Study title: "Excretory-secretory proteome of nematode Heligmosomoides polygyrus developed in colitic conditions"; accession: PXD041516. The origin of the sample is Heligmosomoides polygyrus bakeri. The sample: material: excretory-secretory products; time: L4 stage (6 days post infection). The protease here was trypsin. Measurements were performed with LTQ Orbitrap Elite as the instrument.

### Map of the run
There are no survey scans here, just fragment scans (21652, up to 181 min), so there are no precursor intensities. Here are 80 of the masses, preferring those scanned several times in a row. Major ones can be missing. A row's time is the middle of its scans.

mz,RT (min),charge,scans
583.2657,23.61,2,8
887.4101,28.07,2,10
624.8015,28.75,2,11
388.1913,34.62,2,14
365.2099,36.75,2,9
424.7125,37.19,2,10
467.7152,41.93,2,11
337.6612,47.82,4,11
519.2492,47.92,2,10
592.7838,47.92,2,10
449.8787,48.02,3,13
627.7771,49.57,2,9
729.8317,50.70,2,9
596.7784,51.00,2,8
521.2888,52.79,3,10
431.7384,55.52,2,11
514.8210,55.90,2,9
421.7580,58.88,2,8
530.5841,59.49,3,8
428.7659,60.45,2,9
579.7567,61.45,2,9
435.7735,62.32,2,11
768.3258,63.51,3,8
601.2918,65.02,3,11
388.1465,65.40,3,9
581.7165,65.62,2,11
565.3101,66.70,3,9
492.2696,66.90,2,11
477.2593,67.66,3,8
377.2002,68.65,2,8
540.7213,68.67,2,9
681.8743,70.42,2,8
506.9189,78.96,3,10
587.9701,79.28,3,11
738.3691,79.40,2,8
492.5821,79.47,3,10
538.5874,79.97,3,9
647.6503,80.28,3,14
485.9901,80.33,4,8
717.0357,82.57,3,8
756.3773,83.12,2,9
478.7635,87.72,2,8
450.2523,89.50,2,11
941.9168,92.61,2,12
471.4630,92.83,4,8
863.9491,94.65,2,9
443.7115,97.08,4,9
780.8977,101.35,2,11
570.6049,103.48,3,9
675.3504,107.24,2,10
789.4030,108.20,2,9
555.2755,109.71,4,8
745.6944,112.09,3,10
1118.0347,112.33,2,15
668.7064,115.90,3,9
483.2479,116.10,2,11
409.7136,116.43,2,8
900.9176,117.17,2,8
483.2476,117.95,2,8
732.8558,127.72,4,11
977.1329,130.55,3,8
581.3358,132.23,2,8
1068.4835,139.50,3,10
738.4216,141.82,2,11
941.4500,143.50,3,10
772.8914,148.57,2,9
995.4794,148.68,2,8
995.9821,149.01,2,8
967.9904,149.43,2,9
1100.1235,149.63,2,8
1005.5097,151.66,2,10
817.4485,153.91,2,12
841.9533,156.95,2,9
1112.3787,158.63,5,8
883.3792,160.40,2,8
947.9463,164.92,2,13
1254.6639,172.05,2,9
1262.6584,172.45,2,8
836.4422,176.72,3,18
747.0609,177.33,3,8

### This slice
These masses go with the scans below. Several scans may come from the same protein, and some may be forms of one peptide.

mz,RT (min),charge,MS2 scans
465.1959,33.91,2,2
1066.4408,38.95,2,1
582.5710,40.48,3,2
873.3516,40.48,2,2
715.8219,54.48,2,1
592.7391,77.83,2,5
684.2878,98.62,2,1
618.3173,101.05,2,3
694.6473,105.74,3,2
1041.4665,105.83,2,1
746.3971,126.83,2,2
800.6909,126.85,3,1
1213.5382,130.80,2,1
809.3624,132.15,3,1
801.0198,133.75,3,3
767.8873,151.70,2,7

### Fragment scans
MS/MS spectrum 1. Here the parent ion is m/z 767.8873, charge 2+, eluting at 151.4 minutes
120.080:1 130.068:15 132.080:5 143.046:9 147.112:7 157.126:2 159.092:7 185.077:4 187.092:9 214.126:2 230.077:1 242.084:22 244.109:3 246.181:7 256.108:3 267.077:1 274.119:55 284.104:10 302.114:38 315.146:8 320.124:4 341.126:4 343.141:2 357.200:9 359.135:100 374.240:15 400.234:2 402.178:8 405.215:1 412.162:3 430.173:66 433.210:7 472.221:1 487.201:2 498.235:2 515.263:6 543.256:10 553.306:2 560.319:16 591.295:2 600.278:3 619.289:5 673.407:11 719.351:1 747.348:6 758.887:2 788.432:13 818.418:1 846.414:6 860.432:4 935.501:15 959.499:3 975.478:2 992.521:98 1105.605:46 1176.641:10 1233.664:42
Peak annotations: 147.112 -> y1 +K | 246.181 -> y2 +V | 374.240 -> y3 +Q | 560.319 -> y4 +W | 673.407 -> y5 +L | 788.432 -> y6 +D | 935.501 -> y7 +F | 992.521 -> y8 +G | 1105.605 -> y9 +I | 553.306 -> y9++ | 1176.641 -> y10 +A | 1233.664 -> y11 +G | 302.114 -> b2 +DW | 359.135 -> b3 +G | 430.173 -> b4 +A | 543.256 -> b5 +I | 600.278 -> b6 +G | 747.348 -> b7 +F | 284.104 -> b2-H2O | 341.126 -> b3-H2O | 412.162 -> b4-H2O | 274.119 -> a2 | 402.178 -> a4 | 515.263 -> a5 | 719.351 -> a7 | 758.887 -> prec-H2O++ | 244.109 -> internal WG | 315.146 -> internal WQ | 320.124 -> internal GFD | 433.210 -> internal IGFD | 120.080 -> imm F | 159.092 -> imm W
Leading candidate: DWGAIGFDLWQVK [firm, 99%]

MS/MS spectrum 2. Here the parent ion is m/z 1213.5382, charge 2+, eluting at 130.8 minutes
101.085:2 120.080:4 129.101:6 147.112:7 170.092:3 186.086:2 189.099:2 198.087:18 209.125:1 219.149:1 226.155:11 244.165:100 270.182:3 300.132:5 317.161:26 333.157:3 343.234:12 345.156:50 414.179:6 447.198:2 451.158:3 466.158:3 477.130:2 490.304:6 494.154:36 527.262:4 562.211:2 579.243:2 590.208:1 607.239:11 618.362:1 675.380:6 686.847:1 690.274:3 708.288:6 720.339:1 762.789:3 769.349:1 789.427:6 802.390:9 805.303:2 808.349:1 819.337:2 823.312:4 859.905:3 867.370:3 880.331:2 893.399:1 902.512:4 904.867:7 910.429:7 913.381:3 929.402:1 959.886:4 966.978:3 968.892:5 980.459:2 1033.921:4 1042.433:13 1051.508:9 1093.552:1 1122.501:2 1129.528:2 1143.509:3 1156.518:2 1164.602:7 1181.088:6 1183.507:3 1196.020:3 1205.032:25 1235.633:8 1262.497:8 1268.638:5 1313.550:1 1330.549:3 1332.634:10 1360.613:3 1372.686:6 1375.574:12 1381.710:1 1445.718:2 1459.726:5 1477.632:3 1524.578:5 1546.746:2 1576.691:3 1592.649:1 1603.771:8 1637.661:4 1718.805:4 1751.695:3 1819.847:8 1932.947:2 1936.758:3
Peak annotations: 147.112 -> y1 +K | 244.165 -> y2 +P | 343.234 -> y3 +V | 490.304 -> y4 +F | 618.362 -> y5 +Q | 675.380 -> y6 +G | 789.427 -> y7 +N | 902.512 -> y8 +L | 1051.508 -> y9 +C(mmts) | 1164.602 -> y10 +L | 1235.633 -> y11 +A | 1372.686 -> y12 +H | 686.847 -> y12++ | 1459.726 -> y13 +S | 1546.746 -> y14 +S | 1603.771 -> y15 +G | 802.390 -> y15++ | 1718.805 -> y16 +D | 859.905 -> y16++ | 1819.847 -> y17 +T | 910.429 -> y17++ | 1932.947 -> y18 +I | 966.978 -> y18++ | 1143.509 -> y21++ +GFC(mmts) | 198.087 -> b2 +(+26)-NG | 345.156 -> b3 +F | 494.154 -> b4 +C(mmts) | 607.239 -> b5 +I | 708.288 -> b6 +T | 823.312 -> b7 +D | 880.331 -> b8 +G | 1262.497 -> b12 | 1375.574 -> b13 +L | 1524.578 -> b14 +C(mmts) | 762.789 -> b14++ | 1637.661 -> b15 +L | 819.337 -> b15++ | 1751.695 -> b16 +N | 904.867 -> b17++ +G | 968.892 -> b18++ +Q | 1042.433 -> b19++ +F | 129.101 -> y1-H2O | 226.155 -> y2-H2O | 477.130 -> b4-NH3 | 590.208 -> b5-NH3 | 690.274 -> b6-H2O | 805.303 -> b7-H2O | 959.886 -> b18-H2O++ | 1033.921 -> b19-NH3++ | 170.092 -> a2 | 317.161 -> a3 | 466.158 -> a4 | 579.243 -> a5 | 1205.032 -> prec-NH3++ | 186.086 -> internal GQ | 300.132 -> internal NGQ | 333.157 -> internal GQF | 447.198 -> internal NGQF | 120.080 -> imm F
Leading candidate: (+26)-NGFC(mmts)ITDGSSHALC(mmts)LNGQFVPK [fair, 80%]

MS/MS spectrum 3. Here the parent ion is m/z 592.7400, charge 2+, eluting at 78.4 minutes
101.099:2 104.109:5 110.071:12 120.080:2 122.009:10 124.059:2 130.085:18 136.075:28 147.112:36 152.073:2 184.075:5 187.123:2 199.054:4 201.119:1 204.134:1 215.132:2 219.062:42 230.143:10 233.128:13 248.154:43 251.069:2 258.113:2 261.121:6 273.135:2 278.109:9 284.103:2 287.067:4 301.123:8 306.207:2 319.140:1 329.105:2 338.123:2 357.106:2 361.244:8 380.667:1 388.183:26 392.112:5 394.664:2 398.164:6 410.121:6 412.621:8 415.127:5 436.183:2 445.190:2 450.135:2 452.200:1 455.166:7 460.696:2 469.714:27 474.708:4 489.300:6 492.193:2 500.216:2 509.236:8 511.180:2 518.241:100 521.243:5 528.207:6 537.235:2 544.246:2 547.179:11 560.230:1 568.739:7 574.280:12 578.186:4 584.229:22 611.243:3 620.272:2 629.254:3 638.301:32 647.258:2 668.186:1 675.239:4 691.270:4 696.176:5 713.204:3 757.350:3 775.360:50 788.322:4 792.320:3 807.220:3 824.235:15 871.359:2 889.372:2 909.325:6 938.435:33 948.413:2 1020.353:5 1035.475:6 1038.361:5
Peak annotations: 147.112 -> y1 +K | 361.244 -> y3 +LT | 489.300 -> y4 +Q | 638.301 -> y5 +C(mmts) | 775.360 -> y6 +H | 388.183 -> y6++ | 469.714 -> y7++ +Y | 1035.475 -> y8 +P | 518.241 -> y8++ | 410.121 -> b3 +C(mmts)PY | 547.179 -> b4 +H | 696.176 -> b5 +C(mmts) | 824.235 -> b6 +Q | 412.621 -> b6++ | 1038.361 -> b8 +LT | 130.085 -> y1-NH3 | 757.350 -> y6-H2O | 509.236 -> y8-H2O++ | 392.112 -> b3-H2O | 1020.353 -> b8-H2O | 122.009 -> a1 | 219.062 -> a2 | 584.229 -> prec-NH3++ | 492.193 -> internal C(mmts)QLT | 528.207 -> internal HC(mmts)QL | 578.186 -> internal YHC(mmts)Q | 675.239 -> internal PYHC(mmts)Q | 788.322 -> internal PYHC(mmts)QL | 110.071 -> imm H | 136.075 -> imm Y
Leading candidate: C(mmts)PYHC(mmts)QLTK [firm, 99%]

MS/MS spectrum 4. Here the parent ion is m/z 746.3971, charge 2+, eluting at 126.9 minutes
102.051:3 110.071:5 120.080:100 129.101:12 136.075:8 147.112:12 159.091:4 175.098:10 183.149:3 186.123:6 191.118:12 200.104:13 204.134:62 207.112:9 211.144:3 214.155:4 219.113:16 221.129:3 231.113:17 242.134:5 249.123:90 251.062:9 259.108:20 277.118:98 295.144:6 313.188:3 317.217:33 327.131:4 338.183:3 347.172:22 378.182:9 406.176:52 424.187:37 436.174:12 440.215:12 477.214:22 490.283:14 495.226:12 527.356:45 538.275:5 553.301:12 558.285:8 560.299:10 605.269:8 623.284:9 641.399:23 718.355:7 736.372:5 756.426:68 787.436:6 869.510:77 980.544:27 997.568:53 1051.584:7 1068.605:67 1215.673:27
Peak annotations: 147.112 -> y1 +K | 204.134 -> y2 +G | 317.217 -> y3 +L | 527.356 -> y5 +PL | 641.399 -> y6 +N | 756.426 -> y7 +D | 869.510 -> y8 +I | 997.568 -> y9 +Q | 1068.605 -> y10 +A | 1215.673 -> y11 +F | 277.118 -> b2 +EF | 424.187 -> b3 +F | 495.226 -> b4 +A | 623.284 -> b5 +Q | 736.372 -> b6 +I | 129.101 -> y1-H2O | 186.123 -> y2-H2O | 980.544 -> y9-NH3 | 490.283 -> y9-H2O++ | 1051.584 -> y10-NH3 | 259.108 -> b2-H2O | 406.176 -> b3-H2O | 477.214 -> b4-H2O | 605.269 -> b5-H2O | 718.355 -> b6-H2O | 249.123 -> a2 | 183.149 -> internal PL-CO | 191.118 -> internal FA-CO | 200.104 -> internal AQ | 211.144 -> internal PL | 219.113 -> internal FA | 295.144 -> internal FF | 313.188 -> internal AQI | 327.131 -> internal DNP | 347.172 -> internal FAQ | 440.215 -> internal IDNP | 120.080 -> imm F
Leading candidate: EFFAQIDNPLLGK [firm, 99%]

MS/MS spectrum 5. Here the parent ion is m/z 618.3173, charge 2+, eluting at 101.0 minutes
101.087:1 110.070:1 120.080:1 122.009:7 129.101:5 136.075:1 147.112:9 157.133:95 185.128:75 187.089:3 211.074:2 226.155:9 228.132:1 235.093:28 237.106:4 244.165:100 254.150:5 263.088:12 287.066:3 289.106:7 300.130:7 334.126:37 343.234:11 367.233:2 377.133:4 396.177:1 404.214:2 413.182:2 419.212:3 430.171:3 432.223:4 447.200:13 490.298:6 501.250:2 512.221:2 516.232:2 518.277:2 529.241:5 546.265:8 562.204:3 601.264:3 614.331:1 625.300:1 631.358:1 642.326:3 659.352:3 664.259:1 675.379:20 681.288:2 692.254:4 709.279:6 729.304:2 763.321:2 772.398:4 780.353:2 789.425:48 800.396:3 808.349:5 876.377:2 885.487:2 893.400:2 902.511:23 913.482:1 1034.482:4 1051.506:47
Peak annotations: 147.112 -> y1 +K | 244.165 -> y2 +P | 343.234 -> y3 +V | 490.298 -> y4 +F | 675.379 -> y6 +GQ | 789.425 -> y7 +N | 902.511 -> y8 +L | 1051.506 -> y9 +C(mmts) | 185.128 -> b2 +AL | 334.126 -> b3 +C(mmts) | 893.400 -> b8 | 129.101 -> y1-H2O | 226.155 -> y2-H2O | 772.398 -> y7-NH3 | 885.487 -> y8-NH3 | 1034.482 -> y9-NH3 | 729.304 -> b7-NH3 | 876.377 -> b8-NH3 | 157.133 -> a2 | 228.132 -> internal LN | 235.093 -> internal LC(mmts)-CO | 263.088 -> internal LC(mmts) | 300.130 -> internal NGQ | 377.133 -> internal C(mmts)LN | 432.223 -> internal GQFV | 447.200 -> internal NGQF | 120.080 -> imm F
Leading candidate: ALC(mmts)LNGQFVPK [firm, 99%]

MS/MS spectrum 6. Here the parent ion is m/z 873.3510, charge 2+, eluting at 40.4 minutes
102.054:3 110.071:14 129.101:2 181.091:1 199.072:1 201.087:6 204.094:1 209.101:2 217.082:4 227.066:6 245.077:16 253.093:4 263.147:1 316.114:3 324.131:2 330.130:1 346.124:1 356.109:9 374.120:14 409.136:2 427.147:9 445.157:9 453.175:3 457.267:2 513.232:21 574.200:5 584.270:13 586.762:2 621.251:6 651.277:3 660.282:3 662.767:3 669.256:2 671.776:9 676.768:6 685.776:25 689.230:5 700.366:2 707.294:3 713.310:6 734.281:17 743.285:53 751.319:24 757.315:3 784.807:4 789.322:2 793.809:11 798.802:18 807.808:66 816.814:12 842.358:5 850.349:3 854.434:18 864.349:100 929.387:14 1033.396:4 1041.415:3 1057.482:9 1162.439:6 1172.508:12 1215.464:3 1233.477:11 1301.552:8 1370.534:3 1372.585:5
Peak annotations: 513.232 -> y4 | 584.270 -> y5 +A | 713.310 -> y6 +E | 842.358 -> y7 +E | 929.387 -> y8 +S | 1057.482 -> y9 +K | 1172.508 -> y10 +D | 586.762 -> y10++ | 1301.552 -> y11 +E | 651.277 -> y11++ | 1372.585 -> y12 +A | 751.319 -> y13++ +E | 245.077 -> b2 +ED | 374.120 -> b3 +E | 445.157 -> b4 +A | 574.200 -> b5 +E | 689.230 -> b6 +D | 1033.396 -> b9 +KSE | 1162.439 -> b10 +E | 1233.477 -> b11 +A | 1370.534 -> b12 +H | 685.776 -> b12++ | 743.285 -> b13++ +D | 807.808 -> b14++ +E | 227.066 -> b2-H2O | 356.109 -> b3-H2O | 427.147 -> b4-H2O | 1215.464 -> b11-H2O | 676.768 -> b12-H2O++ | 734.281 -> b13-H2O++ | 798.802 -> b14-H2O++ | 102.054 -> a1 | 217.082 -> a2 | 346.124 -> a3 | 864.349 -> prec-H2O++ | 201.087 -> internal EA | 253.093 -> internal HD | 316.114 -> internal DEA | 324.131 -> internal AHD | 330.130 -> internal EAE | 453.175 -> internal EAHD | 110.071 -> imm H
Leading candidate: EDEAEDKSEEAHDEL [firm, 99%]

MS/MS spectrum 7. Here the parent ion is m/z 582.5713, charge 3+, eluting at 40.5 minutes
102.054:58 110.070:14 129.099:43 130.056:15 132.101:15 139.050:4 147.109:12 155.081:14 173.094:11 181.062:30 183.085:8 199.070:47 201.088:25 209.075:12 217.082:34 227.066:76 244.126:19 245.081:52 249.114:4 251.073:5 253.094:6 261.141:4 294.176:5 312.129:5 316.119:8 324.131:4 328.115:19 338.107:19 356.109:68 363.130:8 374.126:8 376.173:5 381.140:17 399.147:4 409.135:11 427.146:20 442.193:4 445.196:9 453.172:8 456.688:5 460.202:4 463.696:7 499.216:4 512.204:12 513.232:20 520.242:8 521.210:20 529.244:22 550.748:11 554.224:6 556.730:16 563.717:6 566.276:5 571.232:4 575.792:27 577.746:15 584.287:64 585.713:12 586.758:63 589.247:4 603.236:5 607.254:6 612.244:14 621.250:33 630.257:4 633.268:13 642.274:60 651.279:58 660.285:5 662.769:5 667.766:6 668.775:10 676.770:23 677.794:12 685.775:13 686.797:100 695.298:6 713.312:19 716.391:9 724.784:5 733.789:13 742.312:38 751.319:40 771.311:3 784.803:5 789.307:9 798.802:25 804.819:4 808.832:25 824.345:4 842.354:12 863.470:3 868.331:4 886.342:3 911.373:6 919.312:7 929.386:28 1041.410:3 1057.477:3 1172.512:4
Same neutral mass as scan 6, at another charge and at about the same time. Recurring here: that scan's y6, y7, y8, y9, y10, y10++, y11++ and y13++.
Peak annotations: 132.101 -> y1 +L | 376.173 -> y3 +DE | 513.232 -> y4 +H | 713.312 -> y6 +EA | 842.354 -> y7 +E | 929.386 -> y8 +S | 1057.477 -> y9 +K | 529.244 -> y9++ | 1172.512 -> y10 +D | 586.758 -> y10++ | 651.279 -> y11++ +E | 686.797 -> y12++ +A | 751.319 -> y13++ +E | 808.832 -> y14++ +D | 685.775 -> b12++ | 695.298 -> y6-H2O | 824.345 -> y7-H2O | 911.373 -> y8-H2O | 520.242 -> y9-H2O++ | 642.274 -> y11-H2O++ | 677.794 -> y12-H2O++ | 742.312 -> y13-H2O++ | 227.066 -> b2-H2O | 356.109 -> b3-H2O | 427.146 -> b4-H2O | 886.342 -> b8-H2O | 676.770 -> b12-H2O++ | 798.802 -> b14-H2O++ | 102.054 -> a1 | 217.082 -> a2 | 173.094 -> internal EA-CO | 201.088 -> internal EA | 253.094 -> internal HD | 324.131 -> internal AHD | 453.172 -> internal EAHD | 460.202 -> internal EDKS | 110.070 -> imm H
Leading candidate: EDEAEDKSEEAHDEL [firm, 99%]

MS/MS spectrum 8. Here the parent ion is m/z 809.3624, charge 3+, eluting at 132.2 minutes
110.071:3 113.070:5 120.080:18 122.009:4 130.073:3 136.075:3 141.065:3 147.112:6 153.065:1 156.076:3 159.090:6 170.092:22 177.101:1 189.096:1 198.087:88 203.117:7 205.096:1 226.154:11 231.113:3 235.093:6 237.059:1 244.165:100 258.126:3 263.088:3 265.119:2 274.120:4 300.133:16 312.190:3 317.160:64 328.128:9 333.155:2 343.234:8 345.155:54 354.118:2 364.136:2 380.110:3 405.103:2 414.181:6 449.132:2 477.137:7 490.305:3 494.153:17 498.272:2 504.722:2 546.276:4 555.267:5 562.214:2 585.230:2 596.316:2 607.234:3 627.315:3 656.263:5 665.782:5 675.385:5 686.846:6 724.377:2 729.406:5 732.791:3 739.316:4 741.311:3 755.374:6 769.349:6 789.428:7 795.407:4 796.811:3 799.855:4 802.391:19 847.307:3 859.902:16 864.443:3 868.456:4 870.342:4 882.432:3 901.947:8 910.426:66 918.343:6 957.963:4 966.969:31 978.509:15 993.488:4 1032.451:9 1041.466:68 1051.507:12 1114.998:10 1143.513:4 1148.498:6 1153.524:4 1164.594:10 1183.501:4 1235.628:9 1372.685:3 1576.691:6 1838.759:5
Compared with scan 5, this peptide measures about 1190.45 Da heavier. The peaks in common include scan 5's y1, y2, y3, y4, y6, y7 and y9.
Peak annotations: 147.112 -> y1 +K | 244.165 -> y2 +P | 343.234 -> y3 +V | 490.305 -> y4 +F | 675.385 -> y6 +GQ | 789.428 -> y7 +N | 1051.507 -> y9 +C(mmts)L | 1164.594 -> y10 +L | 1235.628 -> y11 +A | 1372.685 -> y12 +H | 686.846 -> y12++ | 802.391 -> y15++ +GSS | 859.902 -> y16++ +D | 910.426 -> y17++ +T | 966.969 -> y18++ +I | 1041.466 -> y19++ +C(mmts) | 1114.998 -> y20++ +F | 1143.513 -> y21++ +G | 141.065 -> b1 +(+26)-N | 198.087 -> b2 +G | 345.155 -> b3 +F | 494.153 -> b4 +C(mmts) | 607.234 -> b5 +I | 226.154 -> y2-H2O | 957.963 -> y18-H2O++ | 328.128 -> b3-NH3 | 113.070 -> a1 | 170.092 -> a2 | 317.160 -> a3 | 177.101 -> internal GF-CO | 205.096 -> internal GF | 235.093 -> internal C(mmts)I-CO | 263.088 -> internal C(mmts)I | 333.155 -> internal GQF | 364.136 -> internal C(mmts)IT | 110.071 -> imm H | 120.080 -> imm F
Leading candidate: (+26)-NGFC(mmts)ITDGSSHALC(mmts)LNGQFVPK [good, 90%]

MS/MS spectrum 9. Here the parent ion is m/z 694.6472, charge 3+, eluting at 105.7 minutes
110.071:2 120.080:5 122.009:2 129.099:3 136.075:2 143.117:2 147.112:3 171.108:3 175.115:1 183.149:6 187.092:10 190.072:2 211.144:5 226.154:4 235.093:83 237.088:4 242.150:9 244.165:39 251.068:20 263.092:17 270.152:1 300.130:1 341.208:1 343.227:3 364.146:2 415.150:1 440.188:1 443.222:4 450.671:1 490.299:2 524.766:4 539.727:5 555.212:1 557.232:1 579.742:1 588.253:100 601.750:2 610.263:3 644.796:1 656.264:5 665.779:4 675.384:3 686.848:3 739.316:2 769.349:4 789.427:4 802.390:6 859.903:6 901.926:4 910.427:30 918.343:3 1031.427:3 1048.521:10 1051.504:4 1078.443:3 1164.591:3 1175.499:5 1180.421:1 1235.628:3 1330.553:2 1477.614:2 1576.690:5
Relative to scan 5, this peptide measures about 846.30 Da heavier. Recurring here: that scan's y1, y2, y4, y6, y7 and y9. Shifted by that mass: that scan's b2 to 1031.427 (b10 here), b3 to 1180.421 (b11 here).
Peak annotations: 147.112 -> y1 +K | 244.165 -> y2 +P | 490.299 -> y4 +FV | 675.384 -> y6 +GQ | 789.427 -> y7 +N | 1051.504 -> y9 +C(mmts)L | 1164.591 -> y10 +L | 1235.628 -> y11 +A | 686.848 -> y12++ +H | 802.390 -> y15++ +GSS | 859.903 -> y16++ +D | 910.427 -> y17++ +T | 263.092 -> b2 +C(mmts)I | 918.343 -> b9 | 1031.427 -> b10 +L | 1180.421 -> b11 +C(mmts) | 226.154 -> y2-H2O | 415.150 -> b8-H2O++ | 450.671 -> b9-H2O++ | 122.009 -> a1 | 235.093 -> a2 | 300.130 -> internal NGQ | 110.071 -> imm H | 120.080 -> imm F
Leading candidate: C(mmts)ITDGSSHALC(mmts)LNGQFVPK [firm, 99%]

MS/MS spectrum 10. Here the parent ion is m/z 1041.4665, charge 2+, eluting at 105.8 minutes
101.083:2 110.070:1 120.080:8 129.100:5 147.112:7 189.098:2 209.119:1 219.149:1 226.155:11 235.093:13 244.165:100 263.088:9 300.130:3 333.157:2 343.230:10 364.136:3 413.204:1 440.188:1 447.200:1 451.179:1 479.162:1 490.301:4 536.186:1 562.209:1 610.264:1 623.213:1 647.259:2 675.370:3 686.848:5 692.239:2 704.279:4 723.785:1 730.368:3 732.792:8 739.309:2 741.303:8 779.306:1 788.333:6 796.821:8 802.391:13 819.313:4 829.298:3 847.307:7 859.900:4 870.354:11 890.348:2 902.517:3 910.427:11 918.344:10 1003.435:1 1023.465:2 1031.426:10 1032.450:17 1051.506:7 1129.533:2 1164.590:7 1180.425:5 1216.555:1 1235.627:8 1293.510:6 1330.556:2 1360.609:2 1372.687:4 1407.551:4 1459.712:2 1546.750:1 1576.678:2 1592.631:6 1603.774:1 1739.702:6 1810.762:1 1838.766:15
Same neutral mass as scan 9, at another charge and at about the same time. The peaks in common include that scan's y4, y9, y10, y11, y12++, y15++, y16++ and y17++.
Peak annotations: 147.112 -> y1 +K | 244.165 -> y2 +P | 343.230 -> y3 +V | 490.301 -> y4 +F | 902.517 -> y8 | 1051.506 -> y9 +C(mmts) | 1164.590 -> y10 +L | 1235.627 -> y11 +A | 1372.687 -> y12 +H | 686.848 -> y12++ | 1459.712 -> y13 +S | 730.368 -> y13++ | 1546.750 -> y14 +S | 1603.774 -> y15 +G | 802.391 -> y15++ | 859.900 -> y16++ +D | 910.427 -> y17++ +T | 263.088 -> b2 +C(mmts)I | 364.136 -> b3 +T | 479.162 -> b4 +D | 536.186 -> b5 +G | 623.213 -> b6 +S | 847.307 -> b8 +SH | 918.344 -> b9 +A | 1031.426 -> b10 +L | 1180.425 -> b11 +C(mmts) | 1293.510 -> b12 +L | 647.259 -> b12++ | 1407.551 -> b13 +N | 704.279 -> b13++ | 732.792 -> b14++ +G | 1592.631 -> b15 +Q | 796.821 -> b15++ | 1739.702 -> b16 +F | 870.354 -> b16++ | 1838.766 -> b17 +V | 226.155 -> y2-H2O | 692.239 -> b7-H2O | 829.298 -> b8-H2O | 723.785 -> b14-H2O++ | 235.093 -> a2 | 819.313 -> a8 | 890.348 -> a9 | 1003.435 -> a10 | 1810.762 -> a17 | 300.130 -> internal NGQ | 333.157 -> internal GQF | 447.200 -> internal NGQF | 110.070 -> imm H | 120.080 -> imm F
Leading candidate: C(mmts)ITDGSSHALC(mmts)LNGQFVPK [firm, 99%]

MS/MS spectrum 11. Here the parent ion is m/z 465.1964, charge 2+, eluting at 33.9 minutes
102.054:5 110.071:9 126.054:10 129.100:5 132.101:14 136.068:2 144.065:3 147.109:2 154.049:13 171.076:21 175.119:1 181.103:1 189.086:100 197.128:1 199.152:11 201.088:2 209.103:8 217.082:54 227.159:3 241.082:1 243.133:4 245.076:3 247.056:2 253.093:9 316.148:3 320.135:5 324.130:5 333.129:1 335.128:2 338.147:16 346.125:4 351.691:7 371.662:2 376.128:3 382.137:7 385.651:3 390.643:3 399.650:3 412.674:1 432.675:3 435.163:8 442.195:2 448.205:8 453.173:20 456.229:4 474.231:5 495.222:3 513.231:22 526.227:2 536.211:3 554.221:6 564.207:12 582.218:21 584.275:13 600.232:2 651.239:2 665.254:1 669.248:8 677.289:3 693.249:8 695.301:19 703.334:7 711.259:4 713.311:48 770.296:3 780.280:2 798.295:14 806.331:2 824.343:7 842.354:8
Compared with scan 6, the neutral mass is about 816.31 Da lighter. The peaks in common include that scan's y4, y6 and y7. Moved by the same mass, divided by the ion's charge: that scan's b9 to 217.082 (b2 here), b10 to 346.125 (b3 here), b12 to 554.221 (b5 here), b13++ to 335.128 (b6++ here), b14++ to 399.650 (b7++ here).
Peak annotations: 132.101 -> y1 +L | 513.231 -> y4 +HDE | 713.311 -> y6 +EA | 842.354 -> y7 +E | 217.082 -> b2 +SE | 346.125 -> b3 +E | 554.221 -> b5 +AH | 669.248 -> b6 +D | 335.128 -> b6++ | 798.295 -> b7 +E | 399.650 -> b7++ | 243.133 -> y2-H2O | 495.222 -> y4-H2O | 695.301 -> y6-H2O | 824.343 -> y7-H2O | 412.674 -> y7-H2O++ | 536.211 -> b5-H2O | 651.239 -> b6-H2O | 780.280 -> b7-H2O | 390.643 -> b7-H2O++ | 189.086 -> a2 | 526.227 -> a5 | 770.296 -> a7 | 201.088 -> internal EA | 209.103 -> internal AH | 245.076 -> internal DE | 253.093 -> internal HD | 320.135 -> internal EAH-H2O | 324.130 -> internal AHD | 338.147 -> internal EAH | 382.137 -> internal HDE | 453.173 -> internal EAHD | 102.054 -> imm E | 110.071 -> imm H
Leading candidate: SEEAHDEL [firm, 99%]

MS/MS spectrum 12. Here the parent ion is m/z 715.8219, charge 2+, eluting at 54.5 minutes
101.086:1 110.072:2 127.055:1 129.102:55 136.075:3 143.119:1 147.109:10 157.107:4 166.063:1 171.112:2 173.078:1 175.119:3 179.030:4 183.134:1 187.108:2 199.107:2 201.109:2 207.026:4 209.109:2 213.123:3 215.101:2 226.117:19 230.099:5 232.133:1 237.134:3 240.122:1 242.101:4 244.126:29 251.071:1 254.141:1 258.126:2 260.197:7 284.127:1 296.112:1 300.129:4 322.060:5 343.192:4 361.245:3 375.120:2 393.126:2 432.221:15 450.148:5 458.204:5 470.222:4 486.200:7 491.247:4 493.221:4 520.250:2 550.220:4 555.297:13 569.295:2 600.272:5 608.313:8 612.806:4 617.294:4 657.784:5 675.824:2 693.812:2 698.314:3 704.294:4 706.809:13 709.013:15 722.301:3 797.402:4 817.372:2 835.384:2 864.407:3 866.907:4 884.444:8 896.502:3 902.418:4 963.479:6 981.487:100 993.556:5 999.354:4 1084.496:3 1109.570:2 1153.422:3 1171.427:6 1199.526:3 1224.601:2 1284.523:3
Peak annotations: 260.197 -> y2 +LK | 361.245 -> y3 +T | 797.402 -> y7 | 884.444 -> y8 +S | 981.487 -> y9 +P | 491.247 -> y9++ | 1109.570 -> y10 +K | 555.297 -> y10++ | 1224.601 -> y11 +D | 612.806 -> y11++ | 207.026 -> b2 +GC(mmts) | 450.148 -> b4 +DK | 999.354 -> b9 | 1171.427 -> b11 +AT | 1284.523 -> b12 +L | 129.102 -> y1-H2O | 963.479 -> y9-H2O | 1153.422 -> b11-H2O | 179.030 -> a2 | 706.809 -> prec-H2O++ | 393.126 -> internal C(mmts)DK | 136.075 -> imm Y
Leading candidate: GC(mmts)DKPSSYDATLK [good, 90%]

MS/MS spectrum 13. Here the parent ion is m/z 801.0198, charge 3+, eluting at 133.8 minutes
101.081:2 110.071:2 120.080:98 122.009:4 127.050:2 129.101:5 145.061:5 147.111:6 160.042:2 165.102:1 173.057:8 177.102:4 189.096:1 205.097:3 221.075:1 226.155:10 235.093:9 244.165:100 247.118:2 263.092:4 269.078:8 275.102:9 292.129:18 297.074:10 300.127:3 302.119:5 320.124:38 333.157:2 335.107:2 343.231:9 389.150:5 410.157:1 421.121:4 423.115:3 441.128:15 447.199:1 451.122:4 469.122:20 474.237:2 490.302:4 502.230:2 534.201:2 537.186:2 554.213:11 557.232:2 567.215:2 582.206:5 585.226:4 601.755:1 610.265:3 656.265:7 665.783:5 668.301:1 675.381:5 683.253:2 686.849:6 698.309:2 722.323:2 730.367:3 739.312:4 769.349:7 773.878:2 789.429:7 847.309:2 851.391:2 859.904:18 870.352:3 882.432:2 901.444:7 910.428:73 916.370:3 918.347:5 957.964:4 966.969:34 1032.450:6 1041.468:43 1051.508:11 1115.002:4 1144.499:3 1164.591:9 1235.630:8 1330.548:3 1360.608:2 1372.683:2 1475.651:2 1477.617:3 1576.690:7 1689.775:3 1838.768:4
Compared with scan 8, the neutral mass is about 25.03 Da lighter. Shared peaks include that scan's y11, y12, y12++, y16++, y17++, y18++, y19++ and y20++. Moved by the same mass: that scan's b2 to 173.057, b3 to 320.124, b4 to 469.122, b5 to 582.206.
Peak annotations: 147.111 -> y1 +K | 244.165 -> y2 +P | 343.231 -> y3 +V | 490.302 -> y4 +F | 675.381 -> y6 +GQ | 789.429 -> y7 +N | 1051.508 -> y9 +C(mmts)L | 1164.591 -> y10 +L | 1235.630 -> y11 +A | 1372.683 -> y12 +H | 686.849 -> y12++ | 730.367 -> y13++ +S | 773.878 -> y14++ +S | 859.904 -> y16++ +DG | 910.428 -> y17++ +T | 966.969 -> y18++ +I | 1041.468 -> y19++ +C(mmts) | 1115.002 -> y20++ +F | 173.057 -> b2 +N(deam)G | 320.124 -> b3 +F | 469.122 -> b4 +C(mmts) | 582.206 -> b5 +I | 683.253 -> b6 +T | 129.101 -> y1-H2O | 226.155 -> y2-H2O | 851.391 -> y16-NH3++ | 957.964 -> y18-H2O++ | 145.061 -> a2 | 292.129 -> a3 | 441.128 -> a4 | 554.213 -> a5 | 177.102 -> internal GF-CO | 205.097 -> internal GF | 269.078 -> internal FC(mmts)-CO | 297.074 -> internal FC(mmts) | 333.157 -> internal GQF | 410.157 -> internal FC(mmts)I | 447.199 -> internal NGQF | 110.071 -> imm H | 120.080 -> imm F
Leading candidate: N(deam)GFC(mmts)ITDGSSHALC(mmts)LNGQFVPK [firm, 98%]

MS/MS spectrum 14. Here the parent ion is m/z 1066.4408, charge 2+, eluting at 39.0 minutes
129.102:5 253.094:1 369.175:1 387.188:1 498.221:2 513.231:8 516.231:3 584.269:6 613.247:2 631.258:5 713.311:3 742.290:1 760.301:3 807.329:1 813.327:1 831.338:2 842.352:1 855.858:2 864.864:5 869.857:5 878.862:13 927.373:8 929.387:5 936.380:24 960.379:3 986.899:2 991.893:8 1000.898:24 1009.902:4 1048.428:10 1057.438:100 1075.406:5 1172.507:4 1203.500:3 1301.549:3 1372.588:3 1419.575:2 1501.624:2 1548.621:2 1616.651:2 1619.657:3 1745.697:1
Compared with scan 7, the neutral mass is about 386.17 Da heavier. Shared peaks include that scan's y4, y6, y7, y8 and y10. Moved by the same mass, divided by the ion's charge: scan 7's b12++ to 878.862 (b15++ here).
Peak annotations: 513.231 -> y4 | 584.269 -> y5 +A | 713.311 -> y6 +E | 842.352 -> y7 +E | 929.387 -> y8 +S | 1172.507 -> y10 +DK | 1301.549 -> y11 +E | 1372.588 -> y12 +A | 1501.624 -> y13 +E | 1616.651 -> y14 +D | 1745.697 -> y15 +E | 387.188 -> b3 +EEK | 516.231 -> b4 +E | 631.258 -> b5 +D | 760.301 -> b6 +E | 831.338 -> b7 +A | 960.379 -> b8 +E | 1075.406 -> b9 +D | 1203.500 -> b10 +K | 1419.575 -> b12 +SE | 1548.621 -> b13 +E | 1619.657 -> b14 +A | 878.862 -> b15++ +H | 936.380 -> b16++ +D | 1000.898 -> b17++ +E | 369.175 -> b3-H2O | 498.221 -> b4-H2O | 613.247 -> b5-H2O | 742.290 -> b6-H2O | 813.327 -> b7-H2O | 869.857 -> b15-H2O++ | 927.373 -> b16-H2O++ | 991.893 -> b17-H2O++ | 1057.438 -> prec-H2O++ | 253.094 -> internal HD
Leading candidate: EEKEDEAEDKSEEAHDEL [firm, 99%]

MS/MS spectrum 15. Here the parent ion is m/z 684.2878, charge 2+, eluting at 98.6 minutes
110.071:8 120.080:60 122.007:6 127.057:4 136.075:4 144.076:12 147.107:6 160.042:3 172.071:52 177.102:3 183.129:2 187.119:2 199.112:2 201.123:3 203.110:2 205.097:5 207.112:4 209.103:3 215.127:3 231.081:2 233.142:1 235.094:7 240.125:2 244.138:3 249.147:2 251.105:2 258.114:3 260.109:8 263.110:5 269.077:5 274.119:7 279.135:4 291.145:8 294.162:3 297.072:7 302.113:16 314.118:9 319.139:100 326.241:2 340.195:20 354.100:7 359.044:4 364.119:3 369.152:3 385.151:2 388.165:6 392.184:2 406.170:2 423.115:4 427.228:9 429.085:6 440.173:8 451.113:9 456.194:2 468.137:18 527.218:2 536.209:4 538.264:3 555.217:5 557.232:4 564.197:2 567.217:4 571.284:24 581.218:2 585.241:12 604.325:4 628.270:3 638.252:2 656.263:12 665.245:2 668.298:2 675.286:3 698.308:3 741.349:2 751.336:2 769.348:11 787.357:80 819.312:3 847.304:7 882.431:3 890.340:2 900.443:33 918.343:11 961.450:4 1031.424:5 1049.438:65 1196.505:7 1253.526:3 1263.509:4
Peak annotations: 340.195 -> y3 +HAL | 427.228 -> y4 +S | 571.284 -> y6 +GS | 787.357 -> y8 +TD | 900.443 -> y9 +I | 1049.438 -> y10 +C(mmts) | 1196.505 -> y11 +F | 1253.526 -> y12 +G | 172.071 -> b2 +NG | 319.139 -> b3 +F | 468.137 -> b4 +C(mmts) | 581.218 -> b5 +I | 668.298 -> y7-H2O | 769.348 -> y8-H2O | 882.431 -> y9-H2O | 1031.424 -> y10-H2O | 302.113 -> b3-NH3 | 451.113 -> b4-NH3 | 564.197 -> b5-NH3 | 665.245 -> b6-NH3 | 144.076 -> a2 | 291.145 -> a3 | 675.286 -> prec-H2O++ | 177.102 -> internal GF-CO | 205.097 -> internal GF | 209.103 -> internal HA | 269.077 -> internal FC(mmts)-CO | 297.072 -> internal FC(mmts) | 369.152 -> internal GSSH | 110.071 -> imm H | 120.080 -> imm F
Leading candidate: NGFC(mmts)ITDGSSHAL [firm, 99%]

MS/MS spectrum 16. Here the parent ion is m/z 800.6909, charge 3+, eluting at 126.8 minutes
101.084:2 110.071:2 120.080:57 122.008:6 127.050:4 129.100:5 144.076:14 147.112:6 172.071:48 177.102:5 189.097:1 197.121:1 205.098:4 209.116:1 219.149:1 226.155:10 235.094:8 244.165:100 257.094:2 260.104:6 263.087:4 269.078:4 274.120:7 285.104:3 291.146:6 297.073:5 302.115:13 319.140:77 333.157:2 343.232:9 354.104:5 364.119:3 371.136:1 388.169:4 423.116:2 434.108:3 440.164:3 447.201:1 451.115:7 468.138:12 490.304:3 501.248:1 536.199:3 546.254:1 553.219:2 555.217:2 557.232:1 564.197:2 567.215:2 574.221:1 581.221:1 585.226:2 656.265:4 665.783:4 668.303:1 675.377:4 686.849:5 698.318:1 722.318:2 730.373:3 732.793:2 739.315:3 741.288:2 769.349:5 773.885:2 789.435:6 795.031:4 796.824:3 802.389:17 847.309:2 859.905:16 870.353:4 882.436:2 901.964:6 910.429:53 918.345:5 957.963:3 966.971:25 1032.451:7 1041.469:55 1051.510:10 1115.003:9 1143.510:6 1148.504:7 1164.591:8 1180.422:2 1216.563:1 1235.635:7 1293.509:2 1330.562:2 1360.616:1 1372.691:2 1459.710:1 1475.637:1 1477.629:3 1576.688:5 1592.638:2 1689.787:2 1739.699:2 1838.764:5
Against scan 13, this peptide measures about 0.99 Da lighter. Recurring here: that scan's y12++, y13++, y14++, y16++, y17++, y18++, y19++ and y20++. Moved by the same mass: that scan's b2 to 172.071, b3 to 319.140, b4 to 468.138, b5 to 581.221.
Peak annotations: 147.112 -> y1 +K | 244.165 -> y2 +P | 343.232 -> y3 +V | 490.304 -> y4 +F | 675.377 -> y6 +GQ | 789.435 -> y7 +N | 1051.510 -> y9 +C(mmts)L | 1164.591 -> y10 +L | 1235.635 -> y11 +A | 1372.691 -> y12 +H | 686.849 -> y12++ | 1459.710 -> y13 +S | 730.373 -> y13++ | 773.885 -> y14++ +S | 802.389 -> y15++ +G | 859.905 -> y16++ +D | 910.429 -> y17++ +T | 966.971 -> y18++ +I | 1041.469 -> y19++ +C(mmts) | 1115.003 -> y20++ +F | 1143.510 -> y21++ +G | 172.071 -> b2 +NG | 319.140 -> b3 +F | 468.138 -> b4 +C(mmts) | 581.221 -> b5 +I | 226.155 -> y2-H2O | 957.963 -> y18-H2O++ | 1032.451 -> y19-H2O++ | 302.115 -> b3-NH3 | 451.115 -> b4-NH3 | 564.197 -> b5-NH3 | 574.221 -> b11-H2O++ | 144.076 -> a2 | 291.146 -> a3 | 177.102 -> internal GF-CO | 205.098 -> internal GF | 235.094 -> internal C(mmts)I-CO | 263.087 -> internal C(mmts)I | 269.078 -> internal FC(mmts)-CO | 297.073 -> internal FC(mmts) | 333.157 -> internal GQF | 447.201 -> internal NGQF | 110.071 -> imm H | 120.080 -> imm F
Leading candidate: NGFC(mmts)ITDGSSHALC(mmts)LNGQFVPK [firm, 99%]

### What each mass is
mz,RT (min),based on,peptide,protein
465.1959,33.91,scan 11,SEEAHDEL,crt
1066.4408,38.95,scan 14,EEKEDEAEDKSEEAHDEL,crt
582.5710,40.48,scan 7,EDEAEDKSEEAHDEL,crt
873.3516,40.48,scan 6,EDEAEDKSEEAHDEL,crt
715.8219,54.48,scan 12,GC(mmts)DKPSSYDATLK,Sushi domain-containing protein (A0A183FY74)
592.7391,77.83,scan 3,C(mmts)PYHC(mmts)QLTK,Sushi domain-containing protein (A0A183FY74)
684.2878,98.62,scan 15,NGFC(mmts)ITDGSSHAL,Sushi domain-containing protein (A0A183FY74)
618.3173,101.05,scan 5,ALC(mmts)LNGQFVPK,Sushi domain-containing protein (A0A183FY74)
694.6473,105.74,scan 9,C(mmts)ITDGSSHALC(mmts)LNGQFVPK,Sushi domain-containing protein (A0A183FY74)
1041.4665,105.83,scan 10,C(mmts)ITDGSSHALC(mmts)LNGQFVPK,Sushi domain-containing protein (A0A183FY74)
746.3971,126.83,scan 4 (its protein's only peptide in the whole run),EFFAQIDNPLLGK,Rep_fac-A_C domain-containing protein (A0A183FGM4) (rests on one peptide)
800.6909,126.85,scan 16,NGFC(mmts)ITDGSSHALC(mmts)LNGQFVPK,Sushi domain-containing protein (A0A183FY74)
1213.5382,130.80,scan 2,(+26)-NGFC(mmts)ITDGSSHALC(mmts)LNGQFVPK (uncertain),"Sushi domain-containing protein (A0A183FY74), if the peptide is right"
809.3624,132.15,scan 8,(+26)-NGFC(mmts)ITDGSSHALC(mmts)LNGQFVPK,Sushi domain-containing protein (A0A183FY74)
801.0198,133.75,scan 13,N(deam)GFC(mmts)ITDGSSHALC(mmts)LNGQFVPK,Sushi domain-containing protein (A0A183FY74)
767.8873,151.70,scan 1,DWGAIGFDLWQVK,crt

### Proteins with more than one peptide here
- Scans 1, 6, 7, 11 and 14: 4 peptides of Calreticulin (crt, Q0VJ74). These scans cover residues 306-318 and 386-403 of its 403 residues.
- Scans 3, 5, 8, 9, 10, 12, 13, 15 and 16: 6 peptides of Sushi domain-containing protein (HPBE_LOCUS13571, A0A183FY74). These scans cover residues 18-30, 52-73 and 77-85 of its 150 residues. Scan 2 may belong here too.